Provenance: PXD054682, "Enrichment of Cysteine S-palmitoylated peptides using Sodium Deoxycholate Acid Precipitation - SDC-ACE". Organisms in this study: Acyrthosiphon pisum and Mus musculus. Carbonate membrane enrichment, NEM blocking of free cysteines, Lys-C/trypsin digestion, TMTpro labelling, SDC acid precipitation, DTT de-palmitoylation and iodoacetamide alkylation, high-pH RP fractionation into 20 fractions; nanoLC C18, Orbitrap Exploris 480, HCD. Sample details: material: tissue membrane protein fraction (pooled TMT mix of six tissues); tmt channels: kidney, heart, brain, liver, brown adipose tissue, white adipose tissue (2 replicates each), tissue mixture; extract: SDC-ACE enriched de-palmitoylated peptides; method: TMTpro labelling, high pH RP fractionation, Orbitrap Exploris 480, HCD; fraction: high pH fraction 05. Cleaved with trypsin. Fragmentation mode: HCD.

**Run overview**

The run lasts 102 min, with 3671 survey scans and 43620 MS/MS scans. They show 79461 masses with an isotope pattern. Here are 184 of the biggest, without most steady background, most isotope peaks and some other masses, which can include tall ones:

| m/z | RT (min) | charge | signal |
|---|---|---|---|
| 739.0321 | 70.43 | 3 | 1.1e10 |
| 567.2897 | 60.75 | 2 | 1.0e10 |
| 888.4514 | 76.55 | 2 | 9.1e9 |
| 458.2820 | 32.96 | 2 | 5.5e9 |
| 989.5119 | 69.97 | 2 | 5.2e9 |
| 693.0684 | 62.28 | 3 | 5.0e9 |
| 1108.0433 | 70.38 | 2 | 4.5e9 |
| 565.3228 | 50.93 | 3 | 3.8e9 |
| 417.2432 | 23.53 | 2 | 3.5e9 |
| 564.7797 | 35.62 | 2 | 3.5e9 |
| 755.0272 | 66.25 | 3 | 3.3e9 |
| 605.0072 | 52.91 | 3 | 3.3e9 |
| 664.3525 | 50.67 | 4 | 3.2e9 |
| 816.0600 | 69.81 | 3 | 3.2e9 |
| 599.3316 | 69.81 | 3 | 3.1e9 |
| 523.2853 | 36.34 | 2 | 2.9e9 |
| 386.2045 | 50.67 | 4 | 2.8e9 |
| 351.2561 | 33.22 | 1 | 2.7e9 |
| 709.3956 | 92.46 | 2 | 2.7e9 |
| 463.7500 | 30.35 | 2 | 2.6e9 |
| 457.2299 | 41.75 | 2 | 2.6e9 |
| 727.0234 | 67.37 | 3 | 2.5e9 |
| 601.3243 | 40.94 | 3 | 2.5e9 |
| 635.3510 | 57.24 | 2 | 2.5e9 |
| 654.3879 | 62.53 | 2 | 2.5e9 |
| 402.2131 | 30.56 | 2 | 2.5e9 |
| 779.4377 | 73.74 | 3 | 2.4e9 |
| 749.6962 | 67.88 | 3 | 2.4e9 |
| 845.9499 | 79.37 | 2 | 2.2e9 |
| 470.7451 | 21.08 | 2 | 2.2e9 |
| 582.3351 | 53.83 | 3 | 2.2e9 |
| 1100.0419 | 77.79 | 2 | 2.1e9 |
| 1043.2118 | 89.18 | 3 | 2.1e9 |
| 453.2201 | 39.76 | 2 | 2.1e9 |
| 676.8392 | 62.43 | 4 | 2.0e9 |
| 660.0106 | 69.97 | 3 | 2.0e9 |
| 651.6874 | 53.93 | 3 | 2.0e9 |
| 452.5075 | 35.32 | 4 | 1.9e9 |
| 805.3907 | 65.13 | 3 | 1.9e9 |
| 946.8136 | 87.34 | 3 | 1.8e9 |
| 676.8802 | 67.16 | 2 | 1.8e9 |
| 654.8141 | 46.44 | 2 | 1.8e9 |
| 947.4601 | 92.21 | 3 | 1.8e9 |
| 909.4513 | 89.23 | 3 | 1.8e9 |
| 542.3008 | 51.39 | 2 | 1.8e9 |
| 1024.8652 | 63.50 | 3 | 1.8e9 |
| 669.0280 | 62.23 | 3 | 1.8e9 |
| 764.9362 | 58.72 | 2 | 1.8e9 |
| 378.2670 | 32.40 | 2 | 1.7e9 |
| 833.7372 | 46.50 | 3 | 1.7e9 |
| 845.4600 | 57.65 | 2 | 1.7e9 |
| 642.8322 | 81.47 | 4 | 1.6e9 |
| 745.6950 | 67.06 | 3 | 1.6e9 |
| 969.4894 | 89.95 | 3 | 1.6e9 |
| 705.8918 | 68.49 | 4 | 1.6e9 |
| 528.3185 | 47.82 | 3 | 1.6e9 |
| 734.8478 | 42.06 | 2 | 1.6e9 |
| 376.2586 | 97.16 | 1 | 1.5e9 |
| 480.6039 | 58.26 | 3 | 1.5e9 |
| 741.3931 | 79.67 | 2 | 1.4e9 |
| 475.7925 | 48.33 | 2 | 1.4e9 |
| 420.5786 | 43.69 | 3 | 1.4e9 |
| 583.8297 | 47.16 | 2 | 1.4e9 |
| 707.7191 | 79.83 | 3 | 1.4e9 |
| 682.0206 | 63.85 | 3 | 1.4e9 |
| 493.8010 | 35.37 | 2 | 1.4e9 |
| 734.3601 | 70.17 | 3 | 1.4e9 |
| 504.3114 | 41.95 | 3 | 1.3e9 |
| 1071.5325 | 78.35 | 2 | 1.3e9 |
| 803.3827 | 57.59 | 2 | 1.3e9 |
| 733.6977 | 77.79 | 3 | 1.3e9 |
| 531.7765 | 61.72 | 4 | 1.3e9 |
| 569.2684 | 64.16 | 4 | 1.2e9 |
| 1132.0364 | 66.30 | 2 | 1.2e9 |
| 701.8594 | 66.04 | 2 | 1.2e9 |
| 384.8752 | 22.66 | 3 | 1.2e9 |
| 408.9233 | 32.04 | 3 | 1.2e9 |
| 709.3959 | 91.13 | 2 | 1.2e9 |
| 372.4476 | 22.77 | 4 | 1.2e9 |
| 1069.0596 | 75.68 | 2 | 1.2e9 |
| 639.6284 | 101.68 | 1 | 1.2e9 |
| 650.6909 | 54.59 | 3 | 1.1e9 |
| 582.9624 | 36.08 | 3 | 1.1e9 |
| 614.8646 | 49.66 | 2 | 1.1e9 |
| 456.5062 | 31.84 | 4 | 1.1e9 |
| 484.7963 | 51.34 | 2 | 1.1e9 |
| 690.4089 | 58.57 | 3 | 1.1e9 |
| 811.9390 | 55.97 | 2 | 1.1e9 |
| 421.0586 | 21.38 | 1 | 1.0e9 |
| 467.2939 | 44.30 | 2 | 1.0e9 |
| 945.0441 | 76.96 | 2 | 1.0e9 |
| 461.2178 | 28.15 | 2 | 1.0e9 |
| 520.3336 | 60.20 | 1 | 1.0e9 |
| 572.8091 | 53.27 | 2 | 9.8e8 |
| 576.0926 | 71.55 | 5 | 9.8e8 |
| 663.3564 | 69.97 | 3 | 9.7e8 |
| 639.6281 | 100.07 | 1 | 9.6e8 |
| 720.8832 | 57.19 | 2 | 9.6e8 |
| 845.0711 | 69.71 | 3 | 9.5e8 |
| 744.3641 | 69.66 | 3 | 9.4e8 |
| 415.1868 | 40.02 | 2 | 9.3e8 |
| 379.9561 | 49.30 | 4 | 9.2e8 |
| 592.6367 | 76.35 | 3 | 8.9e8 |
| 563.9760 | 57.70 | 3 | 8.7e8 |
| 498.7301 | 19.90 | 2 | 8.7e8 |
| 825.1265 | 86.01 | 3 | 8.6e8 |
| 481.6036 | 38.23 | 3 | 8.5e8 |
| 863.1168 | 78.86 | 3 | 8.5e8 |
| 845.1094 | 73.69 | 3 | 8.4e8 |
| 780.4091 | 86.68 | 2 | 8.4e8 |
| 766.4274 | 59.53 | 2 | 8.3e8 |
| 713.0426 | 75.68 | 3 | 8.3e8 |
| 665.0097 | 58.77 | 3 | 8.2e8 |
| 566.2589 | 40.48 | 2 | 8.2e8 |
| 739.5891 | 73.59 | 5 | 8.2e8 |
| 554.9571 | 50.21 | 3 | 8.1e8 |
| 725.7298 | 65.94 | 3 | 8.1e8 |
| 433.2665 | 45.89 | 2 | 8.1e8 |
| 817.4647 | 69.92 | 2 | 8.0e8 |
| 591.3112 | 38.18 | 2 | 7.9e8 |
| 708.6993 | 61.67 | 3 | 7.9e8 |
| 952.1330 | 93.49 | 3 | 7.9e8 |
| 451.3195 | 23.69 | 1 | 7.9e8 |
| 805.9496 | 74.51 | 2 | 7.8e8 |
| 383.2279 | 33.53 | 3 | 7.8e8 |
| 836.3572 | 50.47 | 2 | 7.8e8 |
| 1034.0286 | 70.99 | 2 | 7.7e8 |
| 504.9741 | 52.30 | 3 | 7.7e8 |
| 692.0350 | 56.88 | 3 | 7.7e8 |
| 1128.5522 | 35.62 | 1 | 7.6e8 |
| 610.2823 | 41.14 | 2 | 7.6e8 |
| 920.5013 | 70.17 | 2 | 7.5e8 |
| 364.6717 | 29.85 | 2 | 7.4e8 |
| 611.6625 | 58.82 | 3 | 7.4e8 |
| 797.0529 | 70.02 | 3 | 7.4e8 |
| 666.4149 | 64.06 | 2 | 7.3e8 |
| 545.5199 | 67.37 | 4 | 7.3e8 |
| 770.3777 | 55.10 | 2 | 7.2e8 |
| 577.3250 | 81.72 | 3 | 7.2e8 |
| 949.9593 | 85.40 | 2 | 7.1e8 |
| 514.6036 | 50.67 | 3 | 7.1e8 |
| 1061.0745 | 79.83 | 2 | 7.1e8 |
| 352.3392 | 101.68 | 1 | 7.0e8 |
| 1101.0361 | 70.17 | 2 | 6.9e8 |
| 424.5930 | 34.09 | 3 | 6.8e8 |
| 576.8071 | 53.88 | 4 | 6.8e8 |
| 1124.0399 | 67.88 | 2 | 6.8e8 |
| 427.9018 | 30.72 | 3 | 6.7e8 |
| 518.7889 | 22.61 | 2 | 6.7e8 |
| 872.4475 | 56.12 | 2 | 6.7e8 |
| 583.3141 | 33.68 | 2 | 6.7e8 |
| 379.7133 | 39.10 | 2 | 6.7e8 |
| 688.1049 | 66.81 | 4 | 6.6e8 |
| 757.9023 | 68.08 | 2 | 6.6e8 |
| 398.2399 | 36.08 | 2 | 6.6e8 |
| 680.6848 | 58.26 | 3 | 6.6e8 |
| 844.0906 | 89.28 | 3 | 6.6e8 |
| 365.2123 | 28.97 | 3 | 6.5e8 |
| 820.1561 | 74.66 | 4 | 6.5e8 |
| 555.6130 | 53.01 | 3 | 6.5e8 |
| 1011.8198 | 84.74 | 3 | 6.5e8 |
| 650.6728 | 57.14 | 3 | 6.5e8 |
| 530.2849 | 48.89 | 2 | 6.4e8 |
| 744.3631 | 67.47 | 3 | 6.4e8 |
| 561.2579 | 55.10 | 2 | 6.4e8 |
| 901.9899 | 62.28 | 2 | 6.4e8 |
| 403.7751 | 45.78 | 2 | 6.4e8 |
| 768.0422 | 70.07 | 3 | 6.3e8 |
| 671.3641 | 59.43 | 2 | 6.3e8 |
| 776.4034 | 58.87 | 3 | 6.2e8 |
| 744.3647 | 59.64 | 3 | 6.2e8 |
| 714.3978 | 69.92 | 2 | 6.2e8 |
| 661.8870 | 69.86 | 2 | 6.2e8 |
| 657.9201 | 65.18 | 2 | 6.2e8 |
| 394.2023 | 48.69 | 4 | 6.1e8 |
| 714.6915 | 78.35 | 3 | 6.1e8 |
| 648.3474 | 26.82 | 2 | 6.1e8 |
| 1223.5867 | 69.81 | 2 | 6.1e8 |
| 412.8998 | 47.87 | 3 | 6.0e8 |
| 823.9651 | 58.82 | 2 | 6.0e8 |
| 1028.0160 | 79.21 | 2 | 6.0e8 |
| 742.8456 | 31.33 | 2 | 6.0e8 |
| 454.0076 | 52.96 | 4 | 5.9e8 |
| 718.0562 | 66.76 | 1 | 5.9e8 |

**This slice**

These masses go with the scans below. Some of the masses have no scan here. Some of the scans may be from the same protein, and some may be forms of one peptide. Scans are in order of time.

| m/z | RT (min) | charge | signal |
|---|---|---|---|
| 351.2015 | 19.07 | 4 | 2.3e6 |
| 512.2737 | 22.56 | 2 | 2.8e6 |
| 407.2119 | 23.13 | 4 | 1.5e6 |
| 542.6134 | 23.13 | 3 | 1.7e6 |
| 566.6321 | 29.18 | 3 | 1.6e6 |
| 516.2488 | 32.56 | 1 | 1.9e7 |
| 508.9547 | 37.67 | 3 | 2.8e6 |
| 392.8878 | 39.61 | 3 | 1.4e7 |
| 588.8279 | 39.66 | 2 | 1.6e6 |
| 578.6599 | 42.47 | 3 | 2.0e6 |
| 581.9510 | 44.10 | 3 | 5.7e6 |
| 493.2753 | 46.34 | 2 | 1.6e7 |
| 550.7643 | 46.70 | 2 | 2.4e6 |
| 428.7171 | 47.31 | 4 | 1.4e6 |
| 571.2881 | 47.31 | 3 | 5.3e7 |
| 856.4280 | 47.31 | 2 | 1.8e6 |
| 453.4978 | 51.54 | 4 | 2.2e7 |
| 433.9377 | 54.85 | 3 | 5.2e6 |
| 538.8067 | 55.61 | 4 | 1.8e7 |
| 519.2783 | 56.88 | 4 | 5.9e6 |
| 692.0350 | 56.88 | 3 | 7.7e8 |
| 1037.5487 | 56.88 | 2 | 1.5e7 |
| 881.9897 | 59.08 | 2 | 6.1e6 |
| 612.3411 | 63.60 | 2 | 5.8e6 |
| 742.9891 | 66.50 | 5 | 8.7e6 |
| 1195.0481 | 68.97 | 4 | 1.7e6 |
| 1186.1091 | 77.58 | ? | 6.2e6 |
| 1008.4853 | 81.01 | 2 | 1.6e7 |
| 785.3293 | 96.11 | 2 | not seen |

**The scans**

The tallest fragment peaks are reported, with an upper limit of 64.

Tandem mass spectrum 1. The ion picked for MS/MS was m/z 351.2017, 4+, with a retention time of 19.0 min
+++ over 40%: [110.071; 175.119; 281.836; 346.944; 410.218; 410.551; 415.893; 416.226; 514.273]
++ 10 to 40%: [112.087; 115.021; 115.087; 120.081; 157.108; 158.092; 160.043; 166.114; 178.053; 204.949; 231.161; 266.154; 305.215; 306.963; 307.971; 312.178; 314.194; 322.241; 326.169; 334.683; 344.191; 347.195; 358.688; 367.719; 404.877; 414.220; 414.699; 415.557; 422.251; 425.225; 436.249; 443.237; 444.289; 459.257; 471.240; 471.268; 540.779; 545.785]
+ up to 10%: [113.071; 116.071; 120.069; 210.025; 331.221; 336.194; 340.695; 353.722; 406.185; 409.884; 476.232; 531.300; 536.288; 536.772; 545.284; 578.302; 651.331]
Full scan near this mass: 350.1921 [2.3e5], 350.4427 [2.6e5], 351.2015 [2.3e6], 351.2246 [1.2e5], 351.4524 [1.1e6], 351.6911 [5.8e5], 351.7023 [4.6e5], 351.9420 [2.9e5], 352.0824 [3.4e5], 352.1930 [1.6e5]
Peptide candidates:
1. (+304.21)-RLC(+57.02)HAERR, very high, 99%
Protein: Cytoplasmic FMR1-interacting protein 1 (Cyfip1, Q7TMB8) (or a close relative)
Assigned peaks:
175.119 → y(1)
110.071 → Imm-H
346.944 → prec-NH3++++
514.273 → y(4)-NH3
471.240 → y(7)++
166.114 → y(2)++
112.087 → Imm-R-NH3
414.699 → y(6)++
443.237 → y(3)-NH3
436.249 → b(4)++
347.195 → prec-NH3++++ 13C
334.683 → y(5)++
305.215 → intact tag
314.194 → y(2)-NH3
266.154 → y(4)++
326.169 → y(5)-NH3++
231.161 → b(1)++
158.092 → y(1)-NH3
367.719 → b(3)++
157.108 → y(1)-H2O
406.185 → y(6)-NH3++
651.331 → y(5)-NH3
531.300 → y(4)
536.288 → b(6)++
331.221 → y(2)

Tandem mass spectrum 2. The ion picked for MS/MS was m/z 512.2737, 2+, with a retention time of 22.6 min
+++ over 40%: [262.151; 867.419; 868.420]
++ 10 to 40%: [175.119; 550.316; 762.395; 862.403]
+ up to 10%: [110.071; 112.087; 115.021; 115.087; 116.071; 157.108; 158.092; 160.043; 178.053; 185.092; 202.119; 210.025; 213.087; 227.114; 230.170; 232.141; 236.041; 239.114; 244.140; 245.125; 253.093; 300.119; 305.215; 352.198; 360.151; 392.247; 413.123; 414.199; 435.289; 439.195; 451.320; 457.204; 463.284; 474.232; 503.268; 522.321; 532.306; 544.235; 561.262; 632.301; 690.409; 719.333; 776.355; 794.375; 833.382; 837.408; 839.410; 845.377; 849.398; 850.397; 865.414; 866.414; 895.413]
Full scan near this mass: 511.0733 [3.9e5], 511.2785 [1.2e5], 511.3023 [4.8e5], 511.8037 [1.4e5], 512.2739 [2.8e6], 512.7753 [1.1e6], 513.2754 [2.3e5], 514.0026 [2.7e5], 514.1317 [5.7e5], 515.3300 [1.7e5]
Peptide candidates:
1. (+304.21)-SASPDSR, high, 95%
Protein: mRNA (2'-O-methyladenosine-N(6)-)-methyltransferase (Pcif1, P59114) (or a close relative)
Assigned peaks:
262.151 → y(2)
762.395 → b(5)
550.316 → b(3)
175.119 → y(1)
457.204 → y(4)-NH3
245.125 → y(2)-NH3
463.284 → b(2)
158.092 → y(1)-NH3
392.247 → b(1)
112.087 → Imm-R-NH3
213.087 → internal PD
244.140 → y(2)-H2O
474.232 → y(4)
532.306 → b(3)-H2O
632.301 → y(6)
522.321 → a(3)
305.215 → intact tag
503.268 → prec-H2O++
300.119 → internal SPD
561.262 → y(5)
435.289 → a(2)
544.235 → y(5)-NH3
360.151 → y(3)-NH3
185.092 → internal SP
157.108 → y(1)-H2O

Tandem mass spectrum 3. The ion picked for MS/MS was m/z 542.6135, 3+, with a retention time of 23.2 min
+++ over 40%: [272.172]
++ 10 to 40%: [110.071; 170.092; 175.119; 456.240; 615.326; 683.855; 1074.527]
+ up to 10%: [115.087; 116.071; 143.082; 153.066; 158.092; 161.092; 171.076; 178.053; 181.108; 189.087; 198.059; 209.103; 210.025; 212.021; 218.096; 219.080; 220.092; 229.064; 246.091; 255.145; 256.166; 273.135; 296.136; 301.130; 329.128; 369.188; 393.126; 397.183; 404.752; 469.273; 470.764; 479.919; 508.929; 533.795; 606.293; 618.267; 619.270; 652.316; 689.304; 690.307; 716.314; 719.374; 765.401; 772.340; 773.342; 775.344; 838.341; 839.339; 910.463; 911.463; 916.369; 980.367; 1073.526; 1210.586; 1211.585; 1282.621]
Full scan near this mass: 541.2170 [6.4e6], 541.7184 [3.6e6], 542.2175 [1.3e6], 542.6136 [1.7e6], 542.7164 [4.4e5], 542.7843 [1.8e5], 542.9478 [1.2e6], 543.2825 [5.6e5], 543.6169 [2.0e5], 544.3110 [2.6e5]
Peptide candidates:
1. TSAHYEENK(+304.21)SR, very high, 99%
Protein: Cytoplasmic FMR1-interacting protein 1 (Cyfip1, Q7TMB8)
Assigned peaks:
615.326 → y(7)++
110.071 → Imm-H
175.119 → y(1)
456.240 → y(8)+++
683.855 → y(8)++
533.795 → y(6)++
171.076 → b(2)-H2O
161.092 → a(2)
719.374 → y(9)++
369.188 → a(4)
469.273 → y(5)++
189.087 → b(2)
397.183 → b(4)
479.919 → y(9)+++
508.929 → y(10)+++
158.092 → y(1)-NH3
404.752 → y(4)++
296.136 → internal SAH

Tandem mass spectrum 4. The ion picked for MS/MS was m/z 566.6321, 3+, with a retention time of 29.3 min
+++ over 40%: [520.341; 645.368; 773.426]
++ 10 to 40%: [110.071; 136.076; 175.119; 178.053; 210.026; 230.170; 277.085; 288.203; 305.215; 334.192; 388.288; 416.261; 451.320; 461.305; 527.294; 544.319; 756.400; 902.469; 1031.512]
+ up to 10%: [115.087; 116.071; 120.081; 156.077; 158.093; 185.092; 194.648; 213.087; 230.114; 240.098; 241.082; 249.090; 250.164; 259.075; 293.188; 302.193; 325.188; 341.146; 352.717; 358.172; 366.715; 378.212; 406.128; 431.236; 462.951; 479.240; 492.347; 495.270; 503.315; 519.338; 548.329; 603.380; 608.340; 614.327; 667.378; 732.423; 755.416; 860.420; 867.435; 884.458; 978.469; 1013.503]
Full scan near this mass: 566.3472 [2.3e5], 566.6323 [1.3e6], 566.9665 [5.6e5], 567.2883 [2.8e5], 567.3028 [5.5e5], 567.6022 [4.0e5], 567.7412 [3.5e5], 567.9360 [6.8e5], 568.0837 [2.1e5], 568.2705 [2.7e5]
Peptide candidates:
1. SK(+304.21)M(+15.99)EEQTQQIR, very high, 99%
Protein: Apolipoprotein E (Apoe, P08226)
Assigned peaks:
520.341 → b(2)
773.426 → y(6)
645.368 → y(5)
175.119 → y(1)
902.469 → y(7)
305.215 → intact tag
1031.512 → y(8)
334.192 → b(3)++
544.319 → y(4)
756.400 → y(6)-NH3
416.261 → y(3)
277.085 → internal M(+15.99)E
527.294 → y(4)-NH3
288.203 → y(2)
884.458 → y(7)-H2O
755.416 → y(6)-H2O
1013.503 → y(8)-H2O
503.315 → b(2)-NH3
358.172 → internal QTQ
732.423 → b(4)-CH4SO
230.114 → internal QT
492.347 → a(2)
259.075 → internal M(+15.99)E-H2O
603.380 → b(3)-CH4SO
158.093 → y(1)-NH3
325.188 → b(3)-H2O++
249.090 → internal M(+15.99)E-CO
667.378 → b(3)
378.212 → y(6)-H2O++
406.128 → internal M(+15.99)EE

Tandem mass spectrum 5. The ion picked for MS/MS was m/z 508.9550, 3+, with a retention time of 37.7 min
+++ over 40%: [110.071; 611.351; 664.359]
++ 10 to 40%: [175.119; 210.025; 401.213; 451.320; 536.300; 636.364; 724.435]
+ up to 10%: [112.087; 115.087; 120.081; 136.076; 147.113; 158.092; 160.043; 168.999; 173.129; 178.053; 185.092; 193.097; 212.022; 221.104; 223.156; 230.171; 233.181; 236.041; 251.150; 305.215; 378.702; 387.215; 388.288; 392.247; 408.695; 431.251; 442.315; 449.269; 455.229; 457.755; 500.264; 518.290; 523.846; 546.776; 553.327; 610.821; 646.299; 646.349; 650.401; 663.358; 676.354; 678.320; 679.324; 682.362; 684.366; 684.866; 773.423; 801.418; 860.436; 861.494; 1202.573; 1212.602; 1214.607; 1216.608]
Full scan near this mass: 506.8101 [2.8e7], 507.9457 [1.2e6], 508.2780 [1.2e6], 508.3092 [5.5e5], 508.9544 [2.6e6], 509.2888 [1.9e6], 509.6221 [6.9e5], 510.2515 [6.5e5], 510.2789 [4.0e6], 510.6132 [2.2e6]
Peptide candidates:
1. (+304.21)-SGSQHIC(+57.02)K(+304.21), very high, 99%
Protein: mRNA (2'-O-methyladenosine-N(6)-)-methyltransferase (Pcif1, P59114)
Assigned peaks:
110.071 → Imm-H
664.359 → b(4)
611.351 → y(2)
724.435 → y(3)
451.320 → y(1)
536.300 → b(3)
401.213 → b(5)++
636.364 → a(4)
801.418 → b(5)
305.215 → intact tag
646.349 → b(4)-H2O
773.423 → a(5)
223.156 → internal HI-CO
861.494 → y(4)
449.269 → b(2)
431.251 → y(4)++
392.247 → b(1)
251.150 → internal HI
518.290 → b(3)-H2O
457.755 → b(6)++

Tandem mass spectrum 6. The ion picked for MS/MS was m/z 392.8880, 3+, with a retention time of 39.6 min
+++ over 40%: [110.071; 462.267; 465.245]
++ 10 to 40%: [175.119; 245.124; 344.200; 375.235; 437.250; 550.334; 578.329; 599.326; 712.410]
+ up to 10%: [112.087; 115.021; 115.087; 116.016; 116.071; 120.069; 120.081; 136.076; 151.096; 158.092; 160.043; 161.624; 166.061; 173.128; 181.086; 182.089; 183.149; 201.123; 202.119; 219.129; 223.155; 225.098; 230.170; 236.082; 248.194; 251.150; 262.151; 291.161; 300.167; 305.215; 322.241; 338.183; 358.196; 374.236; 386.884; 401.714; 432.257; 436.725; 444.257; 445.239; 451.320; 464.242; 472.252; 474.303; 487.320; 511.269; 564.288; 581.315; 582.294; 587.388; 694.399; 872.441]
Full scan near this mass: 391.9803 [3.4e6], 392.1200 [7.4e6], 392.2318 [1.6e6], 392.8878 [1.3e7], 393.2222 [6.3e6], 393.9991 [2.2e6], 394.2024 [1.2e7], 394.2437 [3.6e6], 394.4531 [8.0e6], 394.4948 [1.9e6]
Peptide candidates:
1. (+304.21)-C(+57.02)LHSLSR, very high, 99%
Protein: Armadillo repeat-containing protein 8 (Armc8, Q9DBR3)
Assigned peaks:
110.071 → Imm-H
462.267 → y(4)
465.245 → b(1)
599.326 → y(5)
578.329 → b(2)
712.410 → y(6)
175.119 → y(1)
550.334 → a(2)
375.235 → y(3)
245.124 → y(2)-NH3
437.250 → a(1)
300.167 → y(5)++
581.315 → y(5)-H2O
444.257 → y(4)-H2O
173.128 → internal SL-CO
291.161 → y(5)-H2O++
262.151 → y(2)
158.092 → y(1)-NH3
386.884 → prec-H2O+++
305.215 → intact tag
225.098 → internal HS
201.123 → internal SL
358.196 → b(3)++
694.399 → y(6)-H2O
401.714 → b(4)++
112.087 → Imm-R-NH3
251.150 → internal LH
445.239 → y(4)-NH3
582.294 → y(5)-NH3
223.155 → internal LH-CO
338.183 → internal LHS

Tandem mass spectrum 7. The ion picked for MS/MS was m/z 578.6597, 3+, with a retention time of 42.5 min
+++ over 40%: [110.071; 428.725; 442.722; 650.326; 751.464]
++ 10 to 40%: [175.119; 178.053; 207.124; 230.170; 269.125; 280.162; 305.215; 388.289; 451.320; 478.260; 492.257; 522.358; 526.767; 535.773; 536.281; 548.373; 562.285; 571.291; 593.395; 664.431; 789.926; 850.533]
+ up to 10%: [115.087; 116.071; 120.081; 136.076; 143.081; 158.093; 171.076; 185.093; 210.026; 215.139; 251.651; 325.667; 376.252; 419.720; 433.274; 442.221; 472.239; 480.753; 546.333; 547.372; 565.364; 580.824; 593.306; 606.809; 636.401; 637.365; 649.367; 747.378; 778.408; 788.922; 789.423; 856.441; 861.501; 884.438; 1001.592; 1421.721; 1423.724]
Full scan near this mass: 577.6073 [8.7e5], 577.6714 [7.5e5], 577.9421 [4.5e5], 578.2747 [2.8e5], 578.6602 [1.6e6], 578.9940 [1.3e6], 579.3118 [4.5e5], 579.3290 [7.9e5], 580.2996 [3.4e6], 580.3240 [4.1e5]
Peptide candidates:
1. (+304.21)-QC(+57.02)GPHVSAAAK(+304.21), very high, 99%
Protein: mRNA (2'-O-methyladenosine-N(6)-)-methyltransferase (Pcif1, P59114)
Assigned peaks:
442.722 → b(5)++
650.326 → b(3)
751.464 → y(5)
110.071 → Imm-H
451.320 → y(1)
522.358 → y(2)
593.395 → y(3)
664.431 → y(4)
526.767 → b(7)-H2O++
305.215 → intact tag
535.773 → b(7)++
492.257 → b(6)++
850.533 → y(6)
571.291 → b(8)++
562.285 → b(8)-H2O++
433.274 → b(1)
593.306 → b(2)
606.809 → b(9)++
884.438 → b(5)
115.087 → internal AA-CO
856.441 → a(5)
747.378 → b(4)
143.081 → internal AA

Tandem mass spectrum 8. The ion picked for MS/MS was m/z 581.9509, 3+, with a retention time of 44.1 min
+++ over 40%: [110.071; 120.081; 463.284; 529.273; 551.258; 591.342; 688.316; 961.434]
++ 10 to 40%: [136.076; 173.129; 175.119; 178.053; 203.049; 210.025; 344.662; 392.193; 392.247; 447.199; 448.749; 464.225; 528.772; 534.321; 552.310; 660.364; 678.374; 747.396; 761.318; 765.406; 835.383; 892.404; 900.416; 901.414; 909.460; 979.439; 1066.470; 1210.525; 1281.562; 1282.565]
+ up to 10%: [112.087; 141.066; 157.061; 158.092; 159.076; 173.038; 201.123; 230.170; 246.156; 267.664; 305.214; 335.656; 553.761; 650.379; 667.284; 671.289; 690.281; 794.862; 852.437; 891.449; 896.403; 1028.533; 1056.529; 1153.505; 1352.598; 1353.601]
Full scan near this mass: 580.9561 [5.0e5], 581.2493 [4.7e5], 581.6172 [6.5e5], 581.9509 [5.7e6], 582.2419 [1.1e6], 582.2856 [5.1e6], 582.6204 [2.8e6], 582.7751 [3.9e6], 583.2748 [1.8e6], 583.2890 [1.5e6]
Peptide candidates:
1. (+304.21)-SAAGSSSGFHSW(+31.99)AR, high, 90%
Protein: Neurofilament heavy polypeptide (Nefh, P19246)
Assigned peaks:
110.071 → Imm-H
551.258 → y(4)
688.316 → y(5)
591.342 → b(4)
120.081 → Imm-F
463.284 → b(2)
961.434 → y(8)-H2O
175.119 → y(1)
534.321 → b(3)
447.199 → y(3)-NH3
892.404 → y(7)
344.662 → y(5)++
909.460 → b(8)
678.374 → b(5)
979.439 → y(8)
392.247 → b(1)
1210.525 → y(11)
1066.470 → y(9)
660.364 → b(5)-H2O
835.383 → y(6)
765.406 → b(6)
1282.565 → y(12) 13C
464.225 → y(3)
1281.562 → y(12)
747.396 → b(6)-H2O
305.214 → intact tag
1056.529 → b(9)
650.379 → a(5)
1028.533 → a(9)
158.092 → y(1)-NH3
335.656 → y(5)-H2O++
1353.601 → y(13) 13C
671.289 → y(5)-NH3
246.156 → y(2)
1153.505 → y(10)
891.449 → b(8)-H2O
112.087 → Imm-R-NH3
1352.598 → y(13)
852.437 → b(7)

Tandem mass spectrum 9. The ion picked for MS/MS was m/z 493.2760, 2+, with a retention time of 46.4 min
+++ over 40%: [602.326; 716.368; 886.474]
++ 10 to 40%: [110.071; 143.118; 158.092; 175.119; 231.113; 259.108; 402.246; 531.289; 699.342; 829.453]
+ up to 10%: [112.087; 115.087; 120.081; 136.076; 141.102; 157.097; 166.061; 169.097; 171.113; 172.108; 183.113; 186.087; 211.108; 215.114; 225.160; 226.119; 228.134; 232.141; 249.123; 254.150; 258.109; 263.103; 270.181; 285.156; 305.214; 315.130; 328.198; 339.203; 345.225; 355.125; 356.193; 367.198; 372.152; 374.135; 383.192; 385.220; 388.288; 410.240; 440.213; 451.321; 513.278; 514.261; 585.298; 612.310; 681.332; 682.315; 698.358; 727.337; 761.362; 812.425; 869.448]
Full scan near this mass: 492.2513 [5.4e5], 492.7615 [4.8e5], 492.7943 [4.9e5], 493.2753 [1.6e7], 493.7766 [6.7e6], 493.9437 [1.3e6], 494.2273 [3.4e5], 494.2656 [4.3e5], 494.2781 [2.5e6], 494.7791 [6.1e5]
Peptide candidates:
1. VGINAEGLGR, very high, 99%
Protein: Synaptotagmin-6 (Syt6, Q9R0N8)
Assigned peaks:
716.368 → y(7)
886.474 → y(9)
602.326 → y(6)
402.246 → y(4)
531.289 → y(5)
699.342 → y(7)-NH3
143.118 → internal GI-CO
175.119 → y(1)
829.453 → y(8)
158.092 → y(1)-NH3
157.097 → b(2)
869.448 → y(9)-NH3
215.114 → y(2)-NH3
228.134 → internal IN
171.113 → internal GI
232.141 → y(2)
513.278 → y(5)-H2O
285.156 → internal GIN
186.087 → internal NA
385.220 → y(4)-NH3
372.152 → internal NAEG
328.198 → y(3)-NH3
345.225 → y(3)
258.109 → internal AEG
315.130 → internal NAE
112.087 → Imm-R-NH3
270.181 → b(3)
514.261 → y(5)-NH3
367.198 → b(4)-NH3
356.193 → internal GINA
698.358 → y(7)-H2O
812.425 → y(8)-NH3
585.298 → y(6)-NH3

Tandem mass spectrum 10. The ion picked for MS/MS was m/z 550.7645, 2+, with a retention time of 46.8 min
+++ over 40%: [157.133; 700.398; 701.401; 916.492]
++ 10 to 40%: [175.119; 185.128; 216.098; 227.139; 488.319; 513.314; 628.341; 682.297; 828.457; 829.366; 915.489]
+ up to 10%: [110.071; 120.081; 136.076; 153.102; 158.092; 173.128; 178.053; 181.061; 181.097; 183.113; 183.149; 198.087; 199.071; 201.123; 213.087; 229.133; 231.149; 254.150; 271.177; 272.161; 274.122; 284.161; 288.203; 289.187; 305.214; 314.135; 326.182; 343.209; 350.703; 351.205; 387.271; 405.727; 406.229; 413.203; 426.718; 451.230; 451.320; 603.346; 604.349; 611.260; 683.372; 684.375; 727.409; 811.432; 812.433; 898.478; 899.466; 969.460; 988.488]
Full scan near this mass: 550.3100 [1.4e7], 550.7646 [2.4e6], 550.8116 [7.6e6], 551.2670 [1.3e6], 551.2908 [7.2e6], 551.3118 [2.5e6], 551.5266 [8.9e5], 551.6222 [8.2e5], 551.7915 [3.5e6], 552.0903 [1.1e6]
Peptide candidates: unknown

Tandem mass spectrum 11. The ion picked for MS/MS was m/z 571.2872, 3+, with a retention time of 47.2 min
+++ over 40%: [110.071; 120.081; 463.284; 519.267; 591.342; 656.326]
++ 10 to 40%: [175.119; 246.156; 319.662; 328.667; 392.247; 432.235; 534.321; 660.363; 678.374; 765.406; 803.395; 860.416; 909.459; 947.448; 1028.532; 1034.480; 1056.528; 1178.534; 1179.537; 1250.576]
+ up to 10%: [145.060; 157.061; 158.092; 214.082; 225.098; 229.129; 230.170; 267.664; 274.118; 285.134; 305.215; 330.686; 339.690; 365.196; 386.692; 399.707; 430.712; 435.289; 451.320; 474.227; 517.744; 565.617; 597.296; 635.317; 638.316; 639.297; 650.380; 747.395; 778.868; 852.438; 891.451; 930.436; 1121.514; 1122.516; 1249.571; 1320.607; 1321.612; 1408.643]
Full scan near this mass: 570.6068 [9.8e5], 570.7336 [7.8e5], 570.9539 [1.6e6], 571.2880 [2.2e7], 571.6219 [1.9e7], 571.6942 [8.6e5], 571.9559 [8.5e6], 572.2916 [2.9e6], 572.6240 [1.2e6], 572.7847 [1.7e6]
Against scan 8, the neutral mass is about 31.99 Da lighter. Shared peaks include that scan's b(4), b(5), b(6), b(7), b(8), b(9), y(1) and y(2). Moved by the same mass, divided by the ion's charge: that scan's y(3) to 432.235, y(4) to 519.267, y(5) to 656.326, y(5)++ to 328.667, y(6) to 803.395.
Peptide candidates:
1. (+304.21)-SAAGSSSGFHSWAR, very high, 99%
Protein: Neurofilament heavy polypeptide (Nefh, P19246)
Assigned peaks:
110.071 → Imm-H
519.267 → y(4)
656.326 → y(5)
591.342 → b(4)
463.284 → b(2)
120.081 → Imm-F
534.321 → b(3)
860.416 → y(7)
175.119 → y(1)
678.374 → b(5)
947.448 → y(8)
909.459 → b(8)
328.667 → y(5)++
1179.537 → y(11) 13C
432.235 → y(3)
1034.480 → y(9)
1178.534 → y(11)
660.363 → b(5)-H2O
392.247 → b(1)
803.395 → y(6)
1056.528 → b(9)
1250.576 → y(12) 13C
765.406 → b(6)
319.662 → y(5)-H2O++
1028.532 → a(9)
246.156 → y(2)
1249.571 → y(12)
747.395 → b(6)-H2O
650.380 → a(5)
1321.612 → y(13) 13C
891.451 → b(8)-H2O
1122.516 → y(10) 13C
852.438 → b(7)
1320.607 → y(13)
229.129 → y(2)-NH3
1121.514 → y(10)
474.227 → y(8)++
158.092 → y(1)-NH3
225.098 → internal HS
145.060 → internal GS
435.289 → a(2)
639.297 → y(5)-NH3
305.215 → intact tag
430.712 → y(7)++
274.118 → internal SW
517.744 → y(9)++
597.296 → b(10)++
285.134 → internal FH
638.316 → y(5)-H2O
565.617 → prec-NH3+++

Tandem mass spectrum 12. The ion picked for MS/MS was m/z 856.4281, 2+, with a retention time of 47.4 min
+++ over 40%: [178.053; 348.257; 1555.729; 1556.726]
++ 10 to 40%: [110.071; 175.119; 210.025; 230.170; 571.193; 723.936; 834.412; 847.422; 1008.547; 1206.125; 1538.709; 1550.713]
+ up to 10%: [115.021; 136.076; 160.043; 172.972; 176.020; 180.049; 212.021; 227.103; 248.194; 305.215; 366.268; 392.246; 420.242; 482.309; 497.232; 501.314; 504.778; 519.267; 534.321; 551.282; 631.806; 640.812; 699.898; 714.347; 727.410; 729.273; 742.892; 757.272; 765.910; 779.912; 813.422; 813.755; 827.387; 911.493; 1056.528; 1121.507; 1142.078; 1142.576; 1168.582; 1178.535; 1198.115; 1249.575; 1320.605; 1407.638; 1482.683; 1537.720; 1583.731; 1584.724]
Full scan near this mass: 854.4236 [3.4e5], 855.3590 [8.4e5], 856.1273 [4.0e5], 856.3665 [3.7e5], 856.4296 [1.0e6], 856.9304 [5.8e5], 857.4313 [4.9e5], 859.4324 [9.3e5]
Same neutral mass as scan 11, in a different charge state and at about the same time. The peaks in common include that scan's b(3), b(9), y(1), y(4), y(10), y(11), y(12) and y(13).
Peptide candidates:
1. (+304.21)-SAAGSSSGFHSWAR, very high, 99%
Protein: Neurofilament heavy polypeptide (Nefh, P19246)
Assigned peaks:
110.071 → Imm-H
175.119 → y(1)
847.422 → prec-H2O++
1178.535 → y(11)
305.215 → intact tag
392.246 → b(1)
1249.575 → y(12)
1320.605 → y(13)
1537.720 → b(13)
640.812 → b(11)++
1056.528 → b(9)
534.321 → b(3)
1121.507 → y(10)
519.267 → y(4)
631.806 → b(11)-H2O++

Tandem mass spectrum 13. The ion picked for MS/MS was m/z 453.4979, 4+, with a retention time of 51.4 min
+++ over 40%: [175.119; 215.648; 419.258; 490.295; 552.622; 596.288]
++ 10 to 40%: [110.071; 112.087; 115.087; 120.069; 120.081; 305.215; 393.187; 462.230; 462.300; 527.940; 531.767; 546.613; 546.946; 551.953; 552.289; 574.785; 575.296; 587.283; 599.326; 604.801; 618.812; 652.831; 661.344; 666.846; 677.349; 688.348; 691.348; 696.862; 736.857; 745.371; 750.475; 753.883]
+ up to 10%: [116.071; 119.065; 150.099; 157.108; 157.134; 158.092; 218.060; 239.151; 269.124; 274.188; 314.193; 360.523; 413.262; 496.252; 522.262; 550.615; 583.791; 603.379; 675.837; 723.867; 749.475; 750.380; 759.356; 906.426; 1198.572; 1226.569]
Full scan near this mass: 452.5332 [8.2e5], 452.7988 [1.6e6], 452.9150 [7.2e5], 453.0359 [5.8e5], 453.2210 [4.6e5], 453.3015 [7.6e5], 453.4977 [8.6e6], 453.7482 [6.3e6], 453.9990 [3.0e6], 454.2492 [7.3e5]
Peptide candidates:
1. (+304.21)-NAIERFC(+57.02)GEVRR, very high, 99%
Protein: Cytoplasmic FMR1-interacting protein 1 (Cyfip1, Q7TMB8)
Assigned peaks:
215.648 → y(3)++
175.119 → y(1)
596.288 → y(9)-NH3++
490.295 → b(2)
419.258 → b(1)
688.348 → y(11)-NH3++
652.831 → y(10)-NH3++
696.862 → y(11)++
691.348 → b(9)++
531.767 → y(8)-NH3++
462.230 → y(7)++
120.081 → Imm-F
112.087 → Imm-R-NH3
661.344 → y(10)++
604.801 → y(9)++
599.326 → y(5)-NH3
305.215 → intact tag
462.300 → a(2)
759.356 → y(6)-NH3
158.092 → y(1)-NH3
906.426 → y(7)-NH3
413.262 → y(3)-NH3
314.193 → y(2)-NH3
360.523 → y(8)+++
218.060 → internal C(+57.02)G
603.379 → b(3)
157.108 → y(1)-H2O

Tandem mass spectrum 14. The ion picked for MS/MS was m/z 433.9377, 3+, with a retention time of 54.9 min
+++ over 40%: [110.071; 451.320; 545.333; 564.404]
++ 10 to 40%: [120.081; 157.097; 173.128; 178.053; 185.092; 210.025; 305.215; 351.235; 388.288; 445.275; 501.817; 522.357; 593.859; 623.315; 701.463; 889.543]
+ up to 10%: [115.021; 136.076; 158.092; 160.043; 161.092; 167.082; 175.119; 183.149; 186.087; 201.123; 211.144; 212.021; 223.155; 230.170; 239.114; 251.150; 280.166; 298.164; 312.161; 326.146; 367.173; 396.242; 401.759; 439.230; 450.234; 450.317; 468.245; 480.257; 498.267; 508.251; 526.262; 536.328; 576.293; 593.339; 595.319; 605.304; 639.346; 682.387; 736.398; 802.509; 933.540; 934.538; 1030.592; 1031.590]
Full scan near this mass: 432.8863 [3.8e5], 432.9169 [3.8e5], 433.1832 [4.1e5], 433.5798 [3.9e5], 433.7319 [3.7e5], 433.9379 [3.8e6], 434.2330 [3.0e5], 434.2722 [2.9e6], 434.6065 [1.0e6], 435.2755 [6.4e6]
Peptide candidates:
1. IPSISTHIK(+304.21), very high, 99%
Protein: Neurofilament heavy polypeptide (Nefh, P19246)
Assigned peaks:
451.320 → y(1)
564.404 → y(2)
110.071 → Imm-H
545.333 → y(7)++
351.235 → y(3)++
305.215 → intact tag
701.463 → y(3)
445.275 → y(5)++
185.092 → internal PS
593.859 → y(8)++
157.097 → internal PS-CO
173.128 → internal SI-CO
501.817 → y(6)++
889.543 → y(5)
623.315 → internal PSISTH
396.242 → y(8)+++
401.759 → y(4)++
326.146 → internal STH
802.509 → y(4)
167.082 → internal PS-H2O
223.155 → internal HI-CO
239.114 → internal TH
280.166 → b(3)-H2O
439.230 → internal ISTH
183.149 → a(2)
251.150 → internal HI
201.123 → internal SI
536.328 → y(7)-H2O++
211.144 → b(2)
736.398 → b(7)

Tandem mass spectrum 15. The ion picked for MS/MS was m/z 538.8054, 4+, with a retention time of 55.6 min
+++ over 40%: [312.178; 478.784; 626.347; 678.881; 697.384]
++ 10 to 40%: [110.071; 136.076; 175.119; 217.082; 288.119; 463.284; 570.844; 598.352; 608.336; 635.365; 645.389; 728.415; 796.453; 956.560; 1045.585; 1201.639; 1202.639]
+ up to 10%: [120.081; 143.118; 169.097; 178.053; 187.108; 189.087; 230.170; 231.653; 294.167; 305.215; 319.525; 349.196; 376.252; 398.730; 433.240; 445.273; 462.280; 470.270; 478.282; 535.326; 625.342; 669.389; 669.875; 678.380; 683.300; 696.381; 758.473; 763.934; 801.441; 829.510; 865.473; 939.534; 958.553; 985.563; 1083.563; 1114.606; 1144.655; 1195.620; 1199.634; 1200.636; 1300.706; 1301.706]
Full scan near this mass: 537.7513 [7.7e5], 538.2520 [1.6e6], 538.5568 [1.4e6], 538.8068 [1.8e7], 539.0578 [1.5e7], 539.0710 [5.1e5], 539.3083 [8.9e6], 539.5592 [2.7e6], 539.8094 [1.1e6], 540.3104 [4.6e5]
Peptide candidates:
1. (+304.21)-ASYAVSEAIPK(+304.21)DHR, very high, 99%
Protein: Xaa-Pro aminopeptidase 1 (Xpnpep1, Q6P1B1)
Assigned peaks:
697.384 → b(4)
626.347 → b(3)
312.178 → y(2)
678.881 → y(9)++
478.784 → y(5)++
463.284 → b(2)
136.076 → Imm-Y
645.389 → internal PK(+304.21)D
570.844 → y(7)++
956.560 → y(5)
175.119 → y(1)
288.119 → internal SEA
635.365 → y(8)++
217.082 → internal SE
598.352 → a(3)
110.071 → Imm-H
728.415 → y(10)++
796.453 → b(5)
608.336 → b(3)-H2O
376.252 → b(1)
445.273 → b(2)-H2O
669.389 → a(4)
535.326 → y(6)++
865.473 → b(6)-H2O
669.875 → y(9)-H2O++
189.087 → internal SE-CO
305.215 → intact tag
294.167 → y(2)-H2O
319.525 → y(5)+++
763.934 → y(11)++
470.270 → y(5)-NH3++
758.473 → internal IPK(+304.21)D
939.534 → y(5)-NH3
1083.563 → b(8)
187.108 → internal VS
169.097 → internal VS-H2O

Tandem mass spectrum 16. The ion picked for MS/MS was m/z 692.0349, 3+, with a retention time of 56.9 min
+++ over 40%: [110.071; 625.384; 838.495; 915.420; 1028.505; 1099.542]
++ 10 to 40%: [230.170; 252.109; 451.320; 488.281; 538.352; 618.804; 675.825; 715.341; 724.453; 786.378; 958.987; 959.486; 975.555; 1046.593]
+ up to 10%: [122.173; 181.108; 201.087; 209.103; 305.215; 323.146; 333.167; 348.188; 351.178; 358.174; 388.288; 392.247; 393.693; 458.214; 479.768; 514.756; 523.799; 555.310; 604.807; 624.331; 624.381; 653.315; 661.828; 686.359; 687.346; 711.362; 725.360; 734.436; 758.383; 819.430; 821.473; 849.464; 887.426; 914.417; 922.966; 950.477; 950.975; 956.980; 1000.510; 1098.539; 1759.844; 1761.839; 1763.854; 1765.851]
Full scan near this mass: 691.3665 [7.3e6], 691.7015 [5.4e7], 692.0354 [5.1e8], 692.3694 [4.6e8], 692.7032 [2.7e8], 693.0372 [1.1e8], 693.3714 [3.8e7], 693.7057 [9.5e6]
Peptide candidates:
1. (+304.21)-SYC(+57.02)AEIAHNVSSK(+304.21), very high, 99%
Protein: Large ribosomal subunit protein eL32 (Rpl32, P62911)
Assigned peaks:
915.420 → b(5)
110.071 → Imm-H
1099.542 → b(7)
625.384 → y(3)
838.495 → y(5)
1028.505 → b(6)
724.453 → y(4)
675.825 → b(9)++
786.378 → b(4)
538.352 → y(2)
715.341 → b(3)
618.804 → b(8)++
975.555 → y(6)
488.281 → y(6)++
451.320 → y(1)
252.109 → internal HN
1046.593 → y(7)
555.310 → b(2)
887.426 → a(5)
725.360 → b(10)++
209.103 → internal AH
392.247 → b(1)
1000.510 → a(6)
686.359 → prec-NH3+++
323.146 → internal AHN
305.215 → intact tag
181.108 → internal AH-CO
201.087 → internal AE
821.473 → y(5)-NH3
351.178 → internal HNV
758.383 → a(4)
687.346 → a(3)
479.768 → y(6)-NH3++
523.799 → y(7)++

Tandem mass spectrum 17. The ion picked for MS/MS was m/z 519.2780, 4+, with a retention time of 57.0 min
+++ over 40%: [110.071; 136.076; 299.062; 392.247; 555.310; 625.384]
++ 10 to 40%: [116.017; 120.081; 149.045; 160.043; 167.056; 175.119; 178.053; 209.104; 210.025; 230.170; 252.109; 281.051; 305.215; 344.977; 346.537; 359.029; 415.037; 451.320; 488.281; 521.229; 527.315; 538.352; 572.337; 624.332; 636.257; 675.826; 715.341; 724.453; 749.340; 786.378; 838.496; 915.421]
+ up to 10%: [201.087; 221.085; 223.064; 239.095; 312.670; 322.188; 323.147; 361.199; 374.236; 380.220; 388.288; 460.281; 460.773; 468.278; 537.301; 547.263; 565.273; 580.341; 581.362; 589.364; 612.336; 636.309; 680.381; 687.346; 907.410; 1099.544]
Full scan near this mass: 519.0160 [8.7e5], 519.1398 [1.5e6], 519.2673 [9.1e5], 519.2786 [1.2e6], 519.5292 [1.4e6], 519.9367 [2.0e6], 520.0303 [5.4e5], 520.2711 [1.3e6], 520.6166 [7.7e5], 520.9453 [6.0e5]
Same neutral mass as scan 16, in a different charge state and at about the same time. The peaks in common include that scan's b(7), b(9)++, y(1), y(2), y(3), y(4), y(5) and y(6)++.
Peptide candidates:
1. (+304.21)-SYC(+57.02)AEIAHNVSSK(+304.21), very high, 99%
Protein: Large ribosomal subunit protein eL32 (Rpl32, P62911)
Assigned peaks:
110.071 → Imm-H
136.076 → Imm-Y
555.310 → b(2)
392.247 → b(1)
625.384 → y(3)
538.352 → y(2)
451.320 → y(1)
305.215 → intact tag
838.496 → y(5)
715.341 → b(3)
724.453 → y(4)
915.421 → b(5)
786.378 → b(4)
675.826 → b(9)++
488.281 → y(6)++
527.315 → a(2)
209.104 → internal AH
252.109 → internal HN
537.301 → b(2)-H2O
1099.544 → b(7)
680.381 → y(10)++
323.147 → internal AHN
201.087 → internal AE
687.346 → a(3)
322.188 → internal IAH
580.341 → y(8)++

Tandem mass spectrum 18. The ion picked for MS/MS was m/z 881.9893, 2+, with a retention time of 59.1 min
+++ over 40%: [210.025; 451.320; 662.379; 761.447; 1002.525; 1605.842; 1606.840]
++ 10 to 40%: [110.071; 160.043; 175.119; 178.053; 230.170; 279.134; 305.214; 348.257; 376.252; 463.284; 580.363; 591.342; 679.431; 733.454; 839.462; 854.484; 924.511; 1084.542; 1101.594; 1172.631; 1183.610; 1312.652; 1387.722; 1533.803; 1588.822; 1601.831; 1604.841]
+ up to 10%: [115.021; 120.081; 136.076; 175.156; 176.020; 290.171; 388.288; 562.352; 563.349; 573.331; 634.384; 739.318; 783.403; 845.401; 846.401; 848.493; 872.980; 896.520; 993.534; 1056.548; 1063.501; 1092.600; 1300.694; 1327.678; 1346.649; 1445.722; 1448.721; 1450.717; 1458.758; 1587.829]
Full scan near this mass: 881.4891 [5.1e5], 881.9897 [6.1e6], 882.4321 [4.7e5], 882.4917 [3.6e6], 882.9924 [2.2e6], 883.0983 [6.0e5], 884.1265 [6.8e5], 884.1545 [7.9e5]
Peptide candidates:
1. (+304.21)-ASQAVYC(+57.02)VEK(+304.21), very high, 99%
Protein: 3-ketoacyl-CoA thiolase A, peroxisomal (Acaa1a, Q921H8) (or a close relative)
Assigned peaks:
761.447 → b(5)
662.379 → b(4)
1002.525 → y(5)
451.320 → y(1)
376.252 → b(1)
924.511 → b(6)
839.462 → y(4)
591.342 → b(3)
580.363 → y(2)
1084.542 → b(7)
305.214 → intact tag
1312.652 → b(9)
1101.594 → y(6)
1387.722 → y(9)
679.431 → y(3)
1172.631 → y(7)
1183.610 → b(8)
463.284 → b(2)
733.454 → a(5)
348.257 → a(1)
1056.548 → a(7)
136.076 → Imm-Y
634.384 → a(4)
896.520 → a(6)
563.349 → a(3)
872.980 → prec-H2O++
573.331 → b(3)-H2O
1300.694 → y(8)
562.352 → y(2)-H2O

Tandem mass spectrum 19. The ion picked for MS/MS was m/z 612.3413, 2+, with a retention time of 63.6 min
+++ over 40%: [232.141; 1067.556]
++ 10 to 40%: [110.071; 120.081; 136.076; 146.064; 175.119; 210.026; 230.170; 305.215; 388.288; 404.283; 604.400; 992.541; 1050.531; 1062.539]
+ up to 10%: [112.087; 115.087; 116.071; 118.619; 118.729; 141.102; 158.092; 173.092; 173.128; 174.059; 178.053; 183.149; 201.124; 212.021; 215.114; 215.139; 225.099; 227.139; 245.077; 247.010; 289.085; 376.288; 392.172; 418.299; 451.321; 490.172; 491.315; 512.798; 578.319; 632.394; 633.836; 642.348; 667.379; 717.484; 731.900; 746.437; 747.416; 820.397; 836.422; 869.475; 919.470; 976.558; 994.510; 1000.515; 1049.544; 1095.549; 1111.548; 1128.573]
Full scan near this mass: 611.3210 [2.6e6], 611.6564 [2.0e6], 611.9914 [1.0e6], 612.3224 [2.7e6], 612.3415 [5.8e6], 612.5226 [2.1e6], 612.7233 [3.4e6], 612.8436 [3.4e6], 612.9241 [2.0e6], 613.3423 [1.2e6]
Peptide candidates:
1. (+304.21)-VSLLC(+57.02)DGR, very high, 99%
Protein: Synaptotagmin-6 (Syt6, Q9R0N8)
Assigned peaks:
232.141 → y(2)
175.119 → y(1)
305.215 → intact tag
404.283 → b(1)
604.400 → b(3)
992.541 → b(6)
820.397 → y(7)
717.484 → b(4)
158.092 → y(1)-NH3
112.087 → Imm-R-NH3
491.315 → b(2)
376.288 → a(1)
490.172 → y(4)-NH3
215.114 → y(2)-NH3

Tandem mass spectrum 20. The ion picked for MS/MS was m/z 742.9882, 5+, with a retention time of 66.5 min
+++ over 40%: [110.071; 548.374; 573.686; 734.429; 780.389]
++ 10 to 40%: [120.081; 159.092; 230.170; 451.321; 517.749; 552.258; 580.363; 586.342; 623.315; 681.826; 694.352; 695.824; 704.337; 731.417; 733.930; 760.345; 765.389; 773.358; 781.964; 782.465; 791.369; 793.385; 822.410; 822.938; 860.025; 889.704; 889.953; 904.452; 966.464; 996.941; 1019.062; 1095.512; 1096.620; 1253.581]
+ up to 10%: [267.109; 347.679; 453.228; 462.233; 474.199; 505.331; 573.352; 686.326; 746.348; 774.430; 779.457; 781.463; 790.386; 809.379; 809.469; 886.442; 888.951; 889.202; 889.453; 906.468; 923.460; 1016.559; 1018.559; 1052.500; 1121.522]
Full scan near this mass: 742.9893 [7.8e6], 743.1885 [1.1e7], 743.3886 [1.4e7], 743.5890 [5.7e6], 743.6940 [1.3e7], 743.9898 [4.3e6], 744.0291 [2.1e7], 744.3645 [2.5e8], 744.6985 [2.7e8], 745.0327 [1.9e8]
Peptide candidates:
1. (+304.21)-TVC(+57.02)DWETGHEPFNDPALRGEK(+304.21)DPK(+304.21), high, 90%
Protein: Cytoplasmic FMR1-interacting protein 1 (Cyfip1, Q7TMB8)
Assigned peaks:
573.686 → y(10)+++
548.374 → y(2)
110.071 → Imm-H
780.389 → b(4)
731.417 → y(14)+++
760.345 → b(10)++
996.941 → b(14)++
159.092 → Imm-W
695.824 → b(9)++
451.321 → y(1)
1253.581 → b(8)
1095.512 → b(6)
860.025 → y(10)++
1096.620 → y(14)++
120.081 → Imm-F
966.464 → b(5)
474.199 → internal WETG
774.430 → y(15)+++
505.331 → b(2)
267.109 → internal HE

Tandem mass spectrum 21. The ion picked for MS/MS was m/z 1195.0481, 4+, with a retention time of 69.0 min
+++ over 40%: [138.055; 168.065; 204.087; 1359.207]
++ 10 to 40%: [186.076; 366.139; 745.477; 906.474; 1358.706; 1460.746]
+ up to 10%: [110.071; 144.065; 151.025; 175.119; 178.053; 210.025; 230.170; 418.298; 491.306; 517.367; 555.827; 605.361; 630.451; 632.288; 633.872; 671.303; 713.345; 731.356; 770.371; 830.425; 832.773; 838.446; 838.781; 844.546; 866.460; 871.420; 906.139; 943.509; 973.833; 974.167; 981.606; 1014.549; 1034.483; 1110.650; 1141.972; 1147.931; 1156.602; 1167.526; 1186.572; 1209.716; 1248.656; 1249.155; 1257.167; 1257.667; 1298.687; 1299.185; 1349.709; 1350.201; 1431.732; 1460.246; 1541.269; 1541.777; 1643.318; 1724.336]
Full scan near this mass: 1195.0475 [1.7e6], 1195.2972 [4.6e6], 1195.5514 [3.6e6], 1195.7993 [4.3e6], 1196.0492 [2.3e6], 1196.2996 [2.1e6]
Peptide candidates:
1. (+304.21)-LVIDVHEVGVNYTVAC(+57.02)QHR with an N-glycan of about 2264 Da, composition not settled, high, 90%
Protein: Hepatocyte growth factor receptor (Met, P16056)
Assigned peaks:
138.055 → HexNAc fragment
204.087 → HexNAc
168.065 → HexNAc-2H2O
1359.207 → Y1++ 13C
186.076 → HexNAc-H2O
366.139 → HexHexNAc
1358.706 → Y1++
906.474 → Y1+++ 13C
1460.746 → Y2++ 13C
745.477 → b(4)
1257.667 → Y0++ 13C
906.139 → Y1+++
144.065 → HexNAc fragment
974.167 → Y2+++ 13C
838.781 → Y0+++ 13C
1460.246 → Y2++
1257.167 → Y0++
844.546 → b(5)
555.827 → b(7)++
175.119 → y(1)
1541.777 → Y3++ 13C
671.303 → y(5)
110.071 → Imm-H
838.446 → Y0+++
517.367 → b(2)
605.361 → b(8)++
491.306 → b(6)++
418.298 → b(1)
1110.650 → b(7)
630.451 → b(3)
633.872 → b(9)++
981.606 → b(6)
1209.716 → b(8)
871.420 → y(7)
973.833 → Y2+++
1431.732 → Y1+Fuc++
770.371 → y(6)
1034.483 → y(8)
1541.269 → Y3++

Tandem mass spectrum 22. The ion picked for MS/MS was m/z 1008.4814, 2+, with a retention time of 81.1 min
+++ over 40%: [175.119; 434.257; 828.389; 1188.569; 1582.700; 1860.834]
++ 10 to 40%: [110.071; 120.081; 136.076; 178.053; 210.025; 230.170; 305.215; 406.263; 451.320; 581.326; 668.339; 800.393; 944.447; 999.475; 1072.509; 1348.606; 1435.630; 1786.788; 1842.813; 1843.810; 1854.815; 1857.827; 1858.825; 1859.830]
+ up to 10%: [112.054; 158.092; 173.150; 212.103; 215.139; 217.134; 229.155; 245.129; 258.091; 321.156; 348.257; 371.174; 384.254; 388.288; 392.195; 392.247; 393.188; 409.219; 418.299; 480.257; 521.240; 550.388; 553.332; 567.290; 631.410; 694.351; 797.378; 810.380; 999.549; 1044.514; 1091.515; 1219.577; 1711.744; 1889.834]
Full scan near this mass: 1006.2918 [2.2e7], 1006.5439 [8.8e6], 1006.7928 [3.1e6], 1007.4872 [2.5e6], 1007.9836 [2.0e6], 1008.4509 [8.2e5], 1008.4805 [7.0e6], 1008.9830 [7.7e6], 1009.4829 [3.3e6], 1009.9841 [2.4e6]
Peptide candidates:
1. (+304.21)-EFSC(+57.02)PFFETSAAYR, very high, 99%
Protein: GTP-binding protein Rit1 (Rit1, P70426)
Assigned peaks:
1188.569 → y(10)
175.119 → y(1)
1582.700 → y(13)
434.257 → b(1)
828.389 → b(4)
668.339 → y(6)
1435.630 → y(12)
136.076 → Imm-Y
305.215 → intact tag
120.081 → Imm-F
1072.509 → b(6)
800.393 → a(4)
581.326 → b(2)
944.447 → y(8)
999.475 → prec-H2O++
406.263 → a(1)
797.378 → y(7)
1219.577 → b(7)
567.290 → y(5)
321.156 → y(2)-NH3
553.332 → a(2)
810.380 → b(4)-H2O
158.092 → y(1)-NH3
392.195 → y(3)-NH3
217.134 → internal PF-CO
480.257 → y(4)
521.240 → internal PFFE
1091.515 → y(9)
1044.514 → a(6)
258.091 → internal C(+57.02)P
409.219 → y(3)
245.129 → internal PF

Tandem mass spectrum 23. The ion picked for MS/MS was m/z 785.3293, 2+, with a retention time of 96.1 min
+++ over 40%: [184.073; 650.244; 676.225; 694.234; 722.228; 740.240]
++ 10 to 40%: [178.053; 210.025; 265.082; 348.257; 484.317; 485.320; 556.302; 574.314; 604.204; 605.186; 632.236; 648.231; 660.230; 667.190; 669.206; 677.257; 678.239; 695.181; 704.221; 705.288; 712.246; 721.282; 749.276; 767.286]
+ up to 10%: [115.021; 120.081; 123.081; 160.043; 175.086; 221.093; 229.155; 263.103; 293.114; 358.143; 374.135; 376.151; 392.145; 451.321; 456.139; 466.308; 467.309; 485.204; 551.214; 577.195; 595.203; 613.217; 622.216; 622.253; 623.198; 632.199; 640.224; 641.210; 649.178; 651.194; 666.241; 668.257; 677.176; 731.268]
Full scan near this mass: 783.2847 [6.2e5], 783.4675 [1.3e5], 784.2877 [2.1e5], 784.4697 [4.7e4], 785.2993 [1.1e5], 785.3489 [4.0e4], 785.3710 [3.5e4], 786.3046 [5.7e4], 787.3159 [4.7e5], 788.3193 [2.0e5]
Peptide candidates: no reliable match

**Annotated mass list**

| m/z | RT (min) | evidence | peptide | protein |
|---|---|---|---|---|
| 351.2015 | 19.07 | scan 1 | (+304.21)-RLC(+57.02)HAERR | Cyfip1 (or a close relative) |
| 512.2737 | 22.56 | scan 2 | (+304.21)-SASPDSR | Pcif1 (or a close relative) |
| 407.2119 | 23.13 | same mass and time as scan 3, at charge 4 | TSAHYEENK(+304.21)SR | Cyfip1 |
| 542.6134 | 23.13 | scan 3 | TSAHYEENK(+304.21)SR | Cyfip1 |
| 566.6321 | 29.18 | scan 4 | SK(+304.21)M(+15.99)EEQTQQIR | Apoe |
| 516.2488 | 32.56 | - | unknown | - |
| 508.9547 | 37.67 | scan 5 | (+304.21)-SGSQHIC(+57.02)K(+304.21) | Pcif1 |
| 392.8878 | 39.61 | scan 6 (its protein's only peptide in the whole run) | (+304.21)-C(+57.02)LHSLSR | Armc8 (rests on one peptide) |
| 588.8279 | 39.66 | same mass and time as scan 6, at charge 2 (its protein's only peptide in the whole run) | (+304.21)-C(+57.02)LHSLSR | Armc8 (rests on one peptide) |
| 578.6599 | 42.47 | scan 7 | (+304.21)-QC(+57.02)GPHVSAAAK(+304.21) | Pcif1 |
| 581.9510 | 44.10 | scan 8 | (+304.21)-SAAGSSSGFHSW(+31.99)AR | Nefh |
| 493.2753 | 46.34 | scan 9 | VGINAEGLGR | Syt6 |
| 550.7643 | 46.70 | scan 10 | unknown | - |
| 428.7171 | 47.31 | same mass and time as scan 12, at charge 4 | (+304.21)-SAAGSSSGFHSWAR | Nefh |
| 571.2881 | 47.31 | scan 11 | (+304.21)-SAAGSSSGFHSWAR | Nefh |
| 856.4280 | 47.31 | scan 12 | (+304.21)-SAAGSSSGFHSWAR | Nefh |
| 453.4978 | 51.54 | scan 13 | (+304.21)-NAIERFC(+57.02)GEVRR | Cyfip1 |
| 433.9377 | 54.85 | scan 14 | IPSISTHIK(+304.21) | Nefh |
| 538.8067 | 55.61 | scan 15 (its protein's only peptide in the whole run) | (+304.21)-ASYAVSEAIPK(+304.21)DHR | Xpnpep1 (rests on one peptide) |
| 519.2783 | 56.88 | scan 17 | (+304.21)-SYC(+57.02)AEIAHNVSSK(+304.21) | Rpl32 |
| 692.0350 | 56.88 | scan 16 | (+304.21)-SYC(+57.02)AEIAHNVSSK(+304.21) | Rpl32 |
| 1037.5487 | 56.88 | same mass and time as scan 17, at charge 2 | (+304.21)-SYC(+57.02)AEIAHNVSSK(+304.21) | Rpl32 |
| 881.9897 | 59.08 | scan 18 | (+304.21)-ASQAVYC(+57.02)VEK(+304.21) | Acaa1a (or a close relative) |
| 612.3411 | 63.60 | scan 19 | (+304.21)-VSLLC(+57.02)DGR | Syt6 |
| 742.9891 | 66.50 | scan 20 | (+304.21)-TVC(+57.02)DWETGHEPFNDPALRGEK(+304.21)DPK(+304.21) | Cyfip1 |
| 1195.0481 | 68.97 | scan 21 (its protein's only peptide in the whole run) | (+304.21)-LVIDVHEVGVNYTVAC(+57.02)QHR, glycosylated (about 2264 Da of glycan, composition uncertain) | Met (rests on one peptide) |
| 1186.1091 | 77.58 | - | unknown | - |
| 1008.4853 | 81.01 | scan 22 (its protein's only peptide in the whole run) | (+304.21)-EFSC(+57.02)PFFETSAAYR | Rit1 (rests on one peptide) |
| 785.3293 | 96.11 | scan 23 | unknown | - |

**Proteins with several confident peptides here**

- Scans 1, 3, 13 and 20: 4 peptides of Cytoplasmic FMR1-interacting protein 1 (Cyfip1, Q7TMB8). These scans cover residues 131-149, 321-331 and 517-540 of its 1253 residues. 1 of the peptides could also come from a close relative.
- Scans 2, 5 and 7: 3 peptides of mRNA (2'-O-methyladenosine-N(6)-)-methyltransferase (Pcif1, P59114). These scans cover residues 302-308, 343-353 and 619-626 of its 706 residues. 1 of the peptides could also come from a close relative.
- Scans 8, 11, 12 and 14: 2 peptides of Neurofilament heavy polypeptide (Nefh, P19246). These scans cover residues 39-52 and 427-435 of its 1090 residues.
- Scans 9 and 19: 2 peptides of Synaptotagmin-6 (Syt6, Q9R0N8). These scans cover residues 404-411 and 468-477 of its 511 residues.